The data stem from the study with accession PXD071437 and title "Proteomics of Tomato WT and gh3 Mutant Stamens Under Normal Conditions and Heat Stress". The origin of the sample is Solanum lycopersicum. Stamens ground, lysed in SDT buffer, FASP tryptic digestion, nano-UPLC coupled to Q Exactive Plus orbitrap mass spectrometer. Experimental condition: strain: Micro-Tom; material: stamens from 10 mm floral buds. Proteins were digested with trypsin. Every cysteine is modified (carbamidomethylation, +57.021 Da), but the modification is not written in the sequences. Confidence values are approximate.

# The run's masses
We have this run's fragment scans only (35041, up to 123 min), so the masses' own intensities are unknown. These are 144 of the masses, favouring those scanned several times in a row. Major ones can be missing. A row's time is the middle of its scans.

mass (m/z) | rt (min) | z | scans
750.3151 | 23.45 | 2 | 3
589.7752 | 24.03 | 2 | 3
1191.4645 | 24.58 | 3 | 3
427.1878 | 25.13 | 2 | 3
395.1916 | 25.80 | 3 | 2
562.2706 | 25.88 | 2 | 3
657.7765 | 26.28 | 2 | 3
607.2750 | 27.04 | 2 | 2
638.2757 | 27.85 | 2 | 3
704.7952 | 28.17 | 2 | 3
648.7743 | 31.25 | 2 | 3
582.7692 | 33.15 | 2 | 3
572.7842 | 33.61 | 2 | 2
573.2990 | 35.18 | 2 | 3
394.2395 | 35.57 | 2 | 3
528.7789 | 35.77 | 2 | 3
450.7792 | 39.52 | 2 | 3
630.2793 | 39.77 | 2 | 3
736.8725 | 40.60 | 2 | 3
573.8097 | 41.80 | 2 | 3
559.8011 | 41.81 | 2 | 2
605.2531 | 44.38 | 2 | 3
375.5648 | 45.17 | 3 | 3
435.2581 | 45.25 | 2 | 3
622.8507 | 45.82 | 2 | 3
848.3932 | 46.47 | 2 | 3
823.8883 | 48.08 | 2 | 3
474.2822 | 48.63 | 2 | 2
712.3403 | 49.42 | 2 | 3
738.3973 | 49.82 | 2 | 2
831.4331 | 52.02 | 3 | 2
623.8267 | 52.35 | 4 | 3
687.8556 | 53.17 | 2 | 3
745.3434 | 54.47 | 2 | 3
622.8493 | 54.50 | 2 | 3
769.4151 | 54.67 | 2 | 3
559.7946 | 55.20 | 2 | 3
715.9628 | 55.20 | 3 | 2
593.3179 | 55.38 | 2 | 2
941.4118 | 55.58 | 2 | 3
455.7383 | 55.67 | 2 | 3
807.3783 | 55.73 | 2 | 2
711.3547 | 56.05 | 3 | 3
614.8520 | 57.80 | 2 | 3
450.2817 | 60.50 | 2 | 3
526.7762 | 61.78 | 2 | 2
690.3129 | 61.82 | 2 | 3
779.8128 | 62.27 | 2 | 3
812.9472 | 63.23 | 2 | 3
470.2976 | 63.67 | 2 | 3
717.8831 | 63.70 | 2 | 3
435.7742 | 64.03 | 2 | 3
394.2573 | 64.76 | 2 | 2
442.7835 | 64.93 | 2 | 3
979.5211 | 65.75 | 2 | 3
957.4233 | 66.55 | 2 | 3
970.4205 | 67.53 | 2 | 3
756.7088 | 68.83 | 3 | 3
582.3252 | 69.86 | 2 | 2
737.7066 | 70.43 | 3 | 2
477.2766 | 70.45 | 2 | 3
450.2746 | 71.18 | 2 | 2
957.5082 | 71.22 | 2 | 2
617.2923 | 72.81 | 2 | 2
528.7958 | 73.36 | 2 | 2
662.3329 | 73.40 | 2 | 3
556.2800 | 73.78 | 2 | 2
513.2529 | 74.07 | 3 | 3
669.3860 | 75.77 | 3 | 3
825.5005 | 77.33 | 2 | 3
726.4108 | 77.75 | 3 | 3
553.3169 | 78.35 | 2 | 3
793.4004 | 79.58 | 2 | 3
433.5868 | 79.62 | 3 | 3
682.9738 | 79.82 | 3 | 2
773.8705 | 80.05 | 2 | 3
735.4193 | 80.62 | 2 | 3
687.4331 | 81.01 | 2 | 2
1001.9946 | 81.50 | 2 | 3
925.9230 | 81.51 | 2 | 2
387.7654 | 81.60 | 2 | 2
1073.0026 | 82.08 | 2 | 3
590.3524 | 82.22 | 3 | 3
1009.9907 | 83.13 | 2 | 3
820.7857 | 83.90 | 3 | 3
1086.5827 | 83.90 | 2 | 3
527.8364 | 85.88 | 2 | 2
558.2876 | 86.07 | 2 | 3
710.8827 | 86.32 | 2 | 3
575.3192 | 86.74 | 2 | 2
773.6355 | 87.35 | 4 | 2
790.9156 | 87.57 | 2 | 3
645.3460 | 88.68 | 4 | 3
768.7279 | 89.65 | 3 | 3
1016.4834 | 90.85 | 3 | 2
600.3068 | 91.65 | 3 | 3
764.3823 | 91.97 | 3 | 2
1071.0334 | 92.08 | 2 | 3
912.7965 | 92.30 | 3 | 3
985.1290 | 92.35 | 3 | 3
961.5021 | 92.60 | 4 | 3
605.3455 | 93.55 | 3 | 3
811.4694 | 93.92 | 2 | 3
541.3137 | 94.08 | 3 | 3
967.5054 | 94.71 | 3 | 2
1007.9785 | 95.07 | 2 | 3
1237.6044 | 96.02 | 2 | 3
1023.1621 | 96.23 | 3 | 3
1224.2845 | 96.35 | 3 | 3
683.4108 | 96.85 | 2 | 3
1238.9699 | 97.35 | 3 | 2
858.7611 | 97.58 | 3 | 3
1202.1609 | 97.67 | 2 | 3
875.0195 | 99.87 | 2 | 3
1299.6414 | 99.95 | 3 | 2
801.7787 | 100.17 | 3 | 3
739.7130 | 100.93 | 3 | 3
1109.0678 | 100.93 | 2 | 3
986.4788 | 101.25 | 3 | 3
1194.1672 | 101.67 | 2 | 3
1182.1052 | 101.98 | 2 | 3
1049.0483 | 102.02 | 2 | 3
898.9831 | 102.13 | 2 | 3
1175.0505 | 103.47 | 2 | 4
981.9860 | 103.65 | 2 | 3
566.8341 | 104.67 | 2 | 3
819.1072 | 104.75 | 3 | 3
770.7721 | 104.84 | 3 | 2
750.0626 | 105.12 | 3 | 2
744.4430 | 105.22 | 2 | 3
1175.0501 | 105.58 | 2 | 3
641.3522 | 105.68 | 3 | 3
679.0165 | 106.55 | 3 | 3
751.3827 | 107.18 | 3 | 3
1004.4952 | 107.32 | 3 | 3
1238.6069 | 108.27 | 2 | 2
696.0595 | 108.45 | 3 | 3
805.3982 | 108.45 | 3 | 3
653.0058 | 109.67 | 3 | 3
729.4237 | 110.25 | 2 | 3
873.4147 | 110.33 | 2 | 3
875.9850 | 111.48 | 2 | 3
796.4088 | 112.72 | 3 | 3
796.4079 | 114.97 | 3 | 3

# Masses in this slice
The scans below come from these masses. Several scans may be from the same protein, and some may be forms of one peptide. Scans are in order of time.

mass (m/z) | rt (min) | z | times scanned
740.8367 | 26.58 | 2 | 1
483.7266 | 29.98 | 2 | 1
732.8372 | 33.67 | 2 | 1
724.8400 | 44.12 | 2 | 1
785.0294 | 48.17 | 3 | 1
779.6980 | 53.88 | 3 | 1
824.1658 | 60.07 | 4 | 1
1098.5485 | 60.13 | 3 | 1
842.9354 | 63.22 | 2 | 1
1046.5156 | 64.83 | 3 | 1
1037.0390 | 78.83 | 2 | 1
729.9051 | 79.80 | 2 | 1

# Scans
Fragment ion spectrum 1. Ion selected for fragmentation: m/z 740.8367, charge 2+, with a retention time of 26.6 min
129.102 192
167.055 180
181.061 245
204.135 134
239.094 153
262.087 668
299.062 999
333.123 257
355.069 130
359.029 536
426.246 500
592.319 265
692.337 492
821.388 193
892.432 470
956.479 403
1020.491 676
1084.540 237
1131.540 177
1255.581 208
ID: NM(ox)AQGAAGSAVNM(ox)AR - 0.90
What each peak is: 262.087 is b2; 333.123 is b3; 821.388 is y8; 892.432 is y9; 1020.491 is y11

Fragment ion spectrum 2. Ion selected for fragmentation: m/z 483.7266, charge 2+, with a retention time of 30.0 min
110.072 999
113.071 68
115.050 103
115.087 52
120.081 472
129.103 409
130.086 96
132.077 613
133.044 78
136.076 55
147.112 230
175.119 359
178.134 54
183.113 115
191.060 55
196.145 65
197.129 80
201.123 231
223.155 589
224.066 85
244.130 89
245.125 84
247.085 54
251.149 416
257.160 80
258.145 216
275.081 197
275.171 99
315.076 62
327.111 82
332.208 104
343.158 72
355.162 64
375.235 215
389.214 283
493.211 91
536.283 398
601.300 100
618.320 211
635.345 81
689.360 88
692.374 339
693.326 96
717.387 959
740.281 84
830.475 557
ID: NCGVFNQK - 0.99
What each peak is: 120.081 is imm F; 129.103 is y1-H2O; 130.086 is y1-NH3; 133.044 is imm C(cam); 147.112 is y1; 247.085 is a2; 257.160 is y2-H2O; 258.145 is y2-NH3; 275.081 is b2; 275.171 is y2; 315.076 is b3-NH3; 389.214 is y3; 536.283 is y4; 618.320 is y5-NH3; 635.345 is y5; 692.374 is y6

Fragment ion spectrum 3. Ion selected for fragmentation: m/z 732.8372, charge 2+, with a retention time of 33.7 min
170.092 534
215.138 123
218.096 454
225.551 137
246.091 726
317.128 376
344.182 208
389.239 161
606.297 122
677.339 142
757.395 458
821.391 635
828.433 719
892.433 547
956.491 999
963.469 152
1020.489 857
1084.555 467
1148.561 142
Against scan 1, this peptide measures about 16.00 Da lighter. Recurring here: scan 1's y8, y9 and y11. Moved by the same mass: that scan's b2 to 246.091, b3 to 317.128.
ID: NMAQGAAGSAVNM(ox)AR - 0.99
What each peak is: 218.096 is a2; 246.091 is b2; 317.128 is b3; 606.297 is y5; 677.339 is y6; 757.395 is y8-CH4SO; 821.391 is y8; 828.433 is y9-CH4SO; 892.433 is y9; 956.491 is y11-CH4SO; 963.469 is y10; 1020.489 is y11; 1084.555 is y12-CH4SO; 1148.561 is y12

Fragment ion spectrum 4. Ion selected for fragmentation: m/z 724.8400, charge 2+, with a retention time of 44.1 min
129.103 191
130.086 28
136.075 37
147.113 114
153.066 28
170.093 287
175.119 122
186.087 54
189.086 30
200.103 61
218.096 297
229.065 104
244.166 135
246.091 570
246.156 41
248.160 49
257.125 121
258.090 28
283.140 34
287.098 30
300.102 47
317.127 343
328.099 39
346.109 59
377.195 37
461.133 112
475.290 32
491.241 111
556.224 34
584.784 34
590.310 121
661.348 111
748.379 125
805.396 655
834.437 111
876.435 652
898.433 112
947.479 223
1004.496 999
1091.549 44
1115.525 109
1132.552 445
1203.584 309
Relative to scan 3, the neutral mass is about 15.99 Da lighter. Shared peaks include that scan's b2 and b3. Moved by the same mass: scan 3's y5 to 590.310, y6 to 661.348, y8 to 805.396, y9 to 876.435, y10 to 947.479.
ID: NMAQGAAGSAVNMAR - 0.99
What each peak is: 175.119 is y1; 186.087 is int QG; 200.103 is int AQ; 218.096 is a2; 229.065 is b2-NH3; 246.091 is b2; 246.156 is y2; 257.125 is int AQG; 300.102 is b3-NH3; 317.127 is b3; 377.195 is y3; 491.241 is y4; 556.224 is b6-NH3; 590.310 is y5; 661.348 is y6; 748.379 is y7; 805.396 is y8; 876.435 is y9; 947.479 is y10; 1004.496 is y11; 1115.525 is y12-NH3; 1132.552 is y12; 1203.584 is y13

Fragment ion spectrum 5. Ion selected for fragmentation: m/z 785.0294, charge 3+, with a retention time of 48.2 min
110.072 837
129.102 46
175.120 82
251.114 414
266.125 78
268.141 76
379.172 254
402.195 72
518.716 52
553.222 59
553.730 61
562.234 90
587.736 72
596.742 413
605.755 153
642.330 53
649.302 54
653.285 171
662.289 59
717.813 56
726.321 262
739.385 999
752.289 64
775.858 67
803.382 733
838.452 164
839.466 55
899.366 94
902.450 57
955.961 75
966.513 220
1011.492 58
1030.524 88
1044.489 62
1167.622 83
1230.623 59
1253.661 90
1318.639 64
ID: (ac)-AHQGSDNFHSSIQVPGQAQM(ox)R - 0.99
What each peak is: 110.072 is imm H; 175.120 is y1; 251.114 is b2; 266.125 is int HQ; 379.172 is b3; 402.195 is y7²⁺; 518.716 is b9²⁺; 553.222 is b10-H2O²⁺; 562.234 is b10²⁺; 596.742 is b11-H2O²⁺; 605.755 is b11²⁺; 642.330 is y6-CH4SO; 649.302 is y5; 653.285 is b12-H2O²⁺; 662.289 is b12²⁺; 717.813 is b13-NH3²⁺; 726.321 is b13²⁺; 739.385 is y7-CH4SO; 752.289 is b7; 775.858 is b14²⁺; 803.382 is y7; 838.452 is y8-CH4SO; 899.366 is b8; 902.450 is y8; 966.513 is y9-CH4SO; 1030.524 is y9; 1230.623 is y11; 1253.661 is y12-CH4SO

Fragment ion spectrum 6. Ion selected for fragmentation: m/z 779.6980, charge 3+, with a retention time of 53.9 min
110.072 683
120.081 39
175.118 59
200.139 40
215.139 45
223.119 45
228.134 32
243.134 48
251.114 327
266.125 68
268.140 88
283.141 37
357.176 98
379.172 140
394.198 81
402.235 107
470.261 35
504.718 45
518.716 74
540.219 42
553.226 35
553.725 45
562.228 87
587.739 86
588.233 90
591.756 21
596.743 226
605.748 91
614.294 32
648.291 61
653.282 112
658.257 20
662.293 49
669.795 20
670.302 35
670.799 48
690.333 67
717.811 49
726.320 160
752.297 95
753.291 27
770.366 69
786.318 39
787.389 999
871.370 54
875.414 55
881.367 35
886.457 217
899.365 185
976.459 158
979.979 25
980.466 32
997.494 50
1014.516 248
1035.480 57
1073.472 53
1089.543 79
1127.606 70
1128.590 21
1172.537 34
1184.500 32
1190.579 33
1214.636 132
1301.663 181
Against scan 5, the neutral mass is about 15.99 Da lighter. The peaks in common include that scan's b7, b8, b9²⁺, b10²⁺, b11²⁺, b12²⁺, b13²⁺ and y1. Moved by the same mass, divided by the ion's charge: scan 5's y7 to 787.389, y7²⁺ to 394.198, y8 to 886.457, y9 to 1014.516, y11 to 1214.636.
ID: (ac)-AHQGSDNFHSSIQVPGQAQMR - 0.99
What each peak is: 110.072 is imm H; 120.081 is imm F; 175.118 is y1; 200.139 is int QV-CO; 223.119 is a2; 228.134 is int QV; 251.114 is b2; 266.125 is int HQ; 283.141 is int PGQ; 379.172 is b3; 394.198 is y7²⁺; 518.716 is b9²⁺; 553.226 is b10-H2O²⁺; 553.725 is b10-H2O²⁺ 13C; 562.228 is b10²⁺; 596.743 is b11-H2O²⁺; 605.748 is b11²⁺; 653.282 is b12-H2O²⁺; 662.293 is b12²⁺; 690.333 is y6; 717.811 is b13-NH3²⁺; 726.320 is b13²⁺; 752.297 is b7; 770.366 is y7-NH3; 787.389 is y7; 871.370 is a8; 886.457 is y8; 899.365 is b8; 997.494 is y9-NH3; 1014.516 is y9; 1035.480 is y19-NH3²⁺; 1073.472 is b20-NH3²⁺; 1127.606 is y10; 1214.636 is y11; 1301.663 is y12

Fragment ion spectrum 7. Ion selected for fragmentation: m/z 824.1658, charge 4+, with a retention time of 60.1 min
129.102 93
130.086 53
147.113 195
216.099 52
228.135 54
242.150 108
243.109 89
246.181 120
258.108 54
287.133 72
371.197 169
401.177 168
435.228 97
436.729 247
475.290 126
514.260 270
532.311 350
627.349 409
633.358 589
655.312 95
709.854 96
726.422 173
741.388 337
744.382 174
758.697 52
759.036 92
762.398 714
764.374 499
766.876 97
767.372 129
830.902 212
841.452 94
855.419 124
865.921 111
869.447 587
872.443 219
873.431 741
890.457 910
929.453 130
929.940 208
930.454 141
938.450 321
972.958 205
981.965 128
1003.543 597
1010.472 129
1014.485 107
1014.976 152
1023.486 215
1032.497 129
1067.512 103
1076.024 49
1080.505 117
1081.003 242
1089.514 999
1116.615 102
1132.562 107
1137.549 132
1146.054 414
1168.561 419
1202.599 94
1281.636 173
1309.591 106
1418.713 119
ID: REDLLNQPSDIHNQSQSTNLLQETGTQVK - 0.99
What each peak is: 129.102 is y1-H2O; 130.086 is y1-NH3; 147.113 is y1; 216.099 is int QS; 228.135 is int LN; 242.150 is int LQ; 243.109 is int NQ; 246.181 is y2; 258.108 is int QE; 287.133 is int GTQ; 371.197 is b6²⁺; 401.177 is b3; 435.228 is b7²⁺; 436.729 is y8-H2O²⁺; 475.290 is y4; 514.260 is b4; 532.311 is y5; 627.349 is b5; 633.358 is y6; 709.854 is b12²⁺; 741.388 is b6; 744.382 is y7-H2O; 762.398 is y7; 764.374 is b20³⁺; 766.876 is b13²⁺; 767.372 is b13²⁺ 13C; 830.902 is b14²⁺; 841.452 is a7; 869.447 is b7; 872.443 is y8-H2O; 873.431 is y8-NH3; 890.457 is y8; 929.453 is b16-H2O²⁺; 929.940 is b16-NH3²⁺; 938.450 is b16²⁺; 972.958 is b17-H2O²⁺; 981.965 is b17²⁺; 1003.543 is y9; 1023.486 is b18-H2O²⁺; 1032.497 is b18²⁺; 1080.505 is b19-H2O²⁺; 1081.003 is b19-NH3²⁺; 1089.514 is b19²⁺; 1116.615 is y10; 1137.549 is b20-NH3²⁺; 1146.054 is b20²⁺; 1168.561 is b10; 1202.599 is b21²⁺; 1281.636 is b11; 1418.713 is b12

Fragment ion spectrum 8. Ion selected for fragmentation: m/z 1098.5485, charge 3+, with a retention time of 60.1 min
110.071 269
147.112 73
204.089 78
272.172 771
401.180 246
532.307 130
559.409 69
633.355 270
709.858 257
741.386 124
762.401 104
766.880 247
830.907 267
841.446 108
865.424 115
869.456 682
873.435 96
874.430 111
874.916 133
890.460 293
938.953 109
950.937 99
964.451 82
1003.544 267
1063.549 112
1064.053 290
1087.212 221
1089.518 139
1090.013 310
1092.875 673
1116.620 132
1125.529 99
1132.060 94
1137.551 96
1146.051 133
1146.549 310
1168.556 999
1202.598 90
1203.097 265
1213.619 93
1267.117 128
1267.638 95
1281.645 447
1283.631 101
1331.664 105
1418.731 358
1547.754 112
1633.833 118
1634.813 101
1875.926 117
Same neutral mass as scan 7, in a different charge state and at about the same time. The peaks in common include that scan's b21²⁺, y1, y5, y6, y7, y8, y9 and y10.
ID: REDLLNQPSDIHNQSQSTNLLQETGTQVK - 0.99
What each peak is: 110.071 is imm H; 147.112 is y1; 401.180 is b3; 532.307 is y5; 633.355 is y6; 709.858 is b12²⁺; 741.386 is b6; 762.401 is y7; 766.880 is b13²⁺; 830.907 is b14²⁺; 865.424 is b15-H2O²⁺; 869.456 is b7; 873.435 is y8-NH3; 874.430 is b15²⁺; 890.460 is y8; 1003.544 is y9; 1063.549 is y19²⁺; 1089.518 is b19²⁺; 1090.013 is b19²⁺ 13C; 1092.875 is precursor-NH3³⁺; 1116.620 is y10; 1137.551 is b20-NH3²⁺; 1146.051 is b20²⁺; 1146.549 is b20²⁺ 13C; 1168.556 is b10; 1202.598 is b21²⁺; 1213.619 is y11-NH3; 1281.645 is b11; 1418.731 is y13; 1633.833 is y15; 1875.926 is b16

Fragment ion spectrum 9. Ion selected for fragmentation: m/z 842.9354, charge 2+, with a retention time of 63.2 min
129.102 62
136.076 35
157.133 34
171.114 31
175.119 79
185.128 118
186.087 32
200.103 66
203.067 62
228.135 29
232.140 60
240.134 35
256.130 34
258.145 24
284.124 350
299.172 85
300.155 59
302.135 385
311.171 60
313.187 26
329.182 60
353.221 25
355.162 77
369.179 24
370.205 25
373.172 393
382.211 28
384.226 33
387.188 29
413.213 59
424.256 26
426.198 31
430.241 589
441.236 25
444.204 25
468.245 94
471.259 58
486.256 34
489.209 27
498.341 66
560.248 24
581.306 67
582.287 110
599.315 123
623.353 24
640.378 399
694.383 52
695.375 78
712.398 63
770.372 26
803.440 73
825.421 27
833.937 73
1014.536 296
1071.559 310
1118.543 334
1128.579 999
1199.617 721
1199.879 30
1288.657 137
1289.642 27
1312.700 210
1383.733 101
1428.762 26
ID: DSVALAGGPNYPIPTGR - 0.99
What each peak is: 136.076 is imm Y; 157.133 is int AL-CO; 171.114 is int VA; 175.119 is y1; 185.128 is int AL; 186.087 is int AGG; 203.067 is b2; 232.140 is y2; 240.134 is int SVA-H2O; 256.130 is int PTG; 258.145 is int SVA; 284.124 is b3-H2O; 299.172 is int LAGG; 302.135 is b3; 313.187 is int ALAG; 355.162 is b4-H2O; 373.172 is b4; 413.213 is y4-NH3; 430.241 is y4; 468.245 is b5-H2O; 471.259 is int YPIP; 486.256 is b5; 623.353 is y6-NH3; 640.378 is y6; 803.440 is y7; 833.937 is precursor-H2O²⁺; 1014.536 is y9; 1071.559 is y10; 1128.579 is y11; 1199.617 is y12; 1312.700 is y13; 1383.733 is y14

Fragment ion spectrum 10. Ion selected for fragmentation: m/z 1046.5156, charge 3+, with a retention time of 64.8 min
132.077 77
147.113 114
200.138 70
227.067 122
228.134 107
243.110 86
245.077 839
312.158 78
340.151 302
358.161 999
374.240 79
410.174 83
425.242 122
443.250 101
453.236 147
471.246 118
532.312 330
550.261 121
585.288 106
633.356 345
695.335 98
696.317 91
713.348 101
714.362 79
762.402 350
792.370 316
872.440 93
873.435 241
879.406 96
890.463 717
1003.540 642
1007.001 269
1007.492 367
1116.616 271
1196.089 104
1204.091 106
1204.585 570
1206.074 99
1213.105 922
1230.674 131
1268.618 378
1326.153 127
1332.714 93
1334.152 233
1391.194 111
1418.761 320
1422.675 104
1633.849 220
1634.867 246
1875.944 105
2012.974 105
Compared with scan 8, the neutral mass is about 156.10 Da lighter. The peaks in common include that scan's y5, y6, y7, y8, y9, y10, y13 and y15. Moved by the same mass: that scan's b3 to 245.077 (b2 here), b6 to 585.288 (b5 here), b7 to 713.348 (b6 here).
ID: EDLLNQPSDIHNQSQSTNLLQETGTQVK - 0.99
What each peak is: 147.113 is y1; 200.138 is int LN-CO; 227.067 is b2-H2O; 228.134 is int LN; 243.110 is int NQ; 245.077 is b2; 340.151 is b3-H2O; 358.161 is b3; 374.240 is y3; 443.250 is a4; 453.236 is b4-H2O; 471.246 is b4; 532.312 is y5; 550.261 is int PSDIH; 585.288 is b5; 633.356 is y6; 695.335 is b6-H2O; 696.317 is b6-NH3; 713.348 is b6; 762.402 is y7; 872.440 is y8-H2O; 873.435 is y8-NH3; 890.463 is y8; 1003.540 is y9; 1007.001 is y18²⁺; 1116.616 is y10; 1204.091 is y22-H2O²⁺; 1204.585 is y22-NH3²⁺; 1213.105 is y22²⁺; 1230.674 is y11; 1268.618 is y23-NH3²⁺; 1334.152 is y24²⁺; 1418.761 is y13; 1633.849 is y15; 1875.944 is y17

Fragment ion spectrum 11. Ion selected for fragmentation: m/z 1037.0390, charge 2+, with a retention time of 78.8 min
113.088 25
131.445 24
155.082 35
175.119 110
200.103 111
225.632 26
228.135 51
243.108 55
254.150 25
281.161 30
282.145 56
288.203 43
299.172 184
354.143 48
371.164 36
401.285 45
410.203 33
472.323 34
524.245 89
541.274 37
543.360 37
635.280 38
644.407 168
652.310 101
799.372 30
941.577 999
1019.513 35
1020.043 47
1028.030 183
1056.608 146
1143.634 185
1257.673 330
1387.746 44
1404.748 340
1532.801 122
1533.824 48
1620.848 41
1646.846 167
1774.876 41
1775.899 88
ID: QAVQNQFNSDPSITAALLR - 0.99
What each peak is: 175.119 is y1; 200.103 is b2; 228.135 is int VQ; 243.108 is int QN; 281.161 is b3-H2O; 282.145 is b3-NH3; 288.203 is y2; 299.172 is b3; 371.164 is int QNQ; 401.285 is y3; 410.203 is b4-NH3; 472.323 is y4; 524.245 is b5-NH3; 541.274 is b5; 543.360 is y5; 644.407 is y6; 652.310 is b6-NH3; 799.372 is b7-NH3; 941.577 is y9; 1028.030 is precursor-H2O²⁺; 1056.608 is y10; 1143.634 is y11; 1257.673 is y12; 1404.748 is y13; 1532.801 is y14; 1646.846 is y15

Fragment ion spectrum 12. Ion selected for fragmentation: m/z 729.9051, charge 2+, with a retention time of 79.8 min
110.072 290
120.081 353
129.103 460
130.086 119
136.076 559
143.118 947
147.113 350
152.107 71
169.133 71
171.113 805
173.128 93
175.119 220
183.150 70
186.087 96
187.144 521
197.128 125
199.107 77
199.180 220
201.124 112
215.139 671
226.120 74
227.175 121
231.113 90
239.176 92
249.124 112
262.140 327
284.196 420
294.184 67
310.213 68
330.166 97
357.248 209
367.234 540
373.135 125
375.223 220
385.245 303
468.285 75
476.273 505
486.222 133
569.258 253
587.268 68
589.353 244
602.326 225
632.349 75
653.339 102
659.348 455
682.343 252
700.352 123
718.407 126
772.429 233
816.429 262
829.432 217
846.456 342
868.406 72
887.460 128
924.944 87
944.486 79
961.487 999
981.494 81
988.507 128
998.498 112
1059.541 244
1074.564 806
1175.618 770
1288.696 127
ID: GILTIDQELTLDK - 0.99
What each peak is: 129.103 is y1-H2O; 130.086 is y1-NH3; 143.118 is a2; 147.113 is y1; 171.113 is b2; 187.144 is int LT-CO; 197.128 is int LT-H2O; 199.180 is int IL-CO; 215.139 is int LT; 227.175 is int IL; 262.140 is y2; 284.196 is b3; 330.166 is int TID; 357.248 is a4; 367.234 is b4-H2O; 373.135 is int DQE; 375.223 is y3; 385.245 is b4; 476.273 is y4; 486.222 is int IDQE; 589.353 is y5; 718.407 is y6; 829.432 is y7-NH3; 846.456 is y7; 961.487 is y8; 1074.564 is y9; 1175.618 is y10; 1288.696 is y11
Likely co-fragmented peptide: IPSAVGYQPTLATDLGGLQER, 3+, precursor 729.39. Ions: 175.119 is y1; 468.285 is b5; 602.326 is y5; 659.348 is y6; 772.429 is y7; 816.429 is b8; 887.460 is y8; 988.507 is y9; 1059.541 is y10

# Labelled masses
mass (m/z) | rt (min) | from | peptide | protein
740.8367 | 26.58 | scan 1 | NM(ox)AQGAAGSAVNM(ox)AR | C3H1-type domain-containing protein (A0A3Q7FUD9)
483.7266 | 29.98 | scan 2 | NCGVFNQK | Peroxidase (A0A3Q7I500)
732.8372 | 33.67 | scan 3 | NMAQGAAGSAVNM(ox)AR | C3H1-type domain-containing protein (A0A3Q7FUD9)
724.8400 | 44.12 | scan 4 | NMAQGAAGSAVNMAR | C3H1-type domain-containing protein (A0A3Q7FUD9)
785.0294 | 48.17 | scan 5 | (ac)-AHQGSDNFHSSIQVPGQAQM(ox)R | C3H1-type domain-containing protein (A0A3Q7FUD9)
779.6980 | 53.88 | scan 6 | (ac)-AHQGSDNFHSSIQVPGQAQMR | C3H1-type domain-containing protein (A0A3Q7FUD9)
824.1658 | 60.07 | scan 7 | REDLLNQPSDIHNQSQSTNLLQETGTQVK | C3H1-type domain-containing protein (A0A3Q7FUD9)
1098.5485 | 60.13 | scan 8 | REDLLNQPSDIHNQSQSTNLLQETGTQVK | C3H1-type domain-containing protein (A0A3Q7FUD9)
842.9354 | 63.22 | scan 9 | DSVALAGGPNYPIPTGR | Peroxidase (A0A3Q7I500)
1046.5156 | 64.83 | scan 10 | EDLLNQPSDIHNQSQSTNLLQETGTQVK | C3H1-type domain-containing protein (A0A3Q7FUD9)
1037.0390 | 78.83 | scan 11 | QAVQNQFNSDPSITAALLR | Peroxidase (A0A3Q7I500)
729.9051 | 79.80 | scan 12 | GILTIDQELTLDK | Peroxidase (A0A3Q7I500)

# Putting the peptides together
- Scans 1, 3, 4, 5, 6, 7, 8 and 10: 4 peptides of C3H1-type domain-containing protein (A0A3Q7FUD9). These scans cover residues 2-66 of its 267 residues.
- Scans 2, 9, 11 and 12: 4 peptides of Peroxidase (A0A3Q7I500). These scans cover residues 23-41, 109-125, 233-245 and 288-295 of its 302 residues.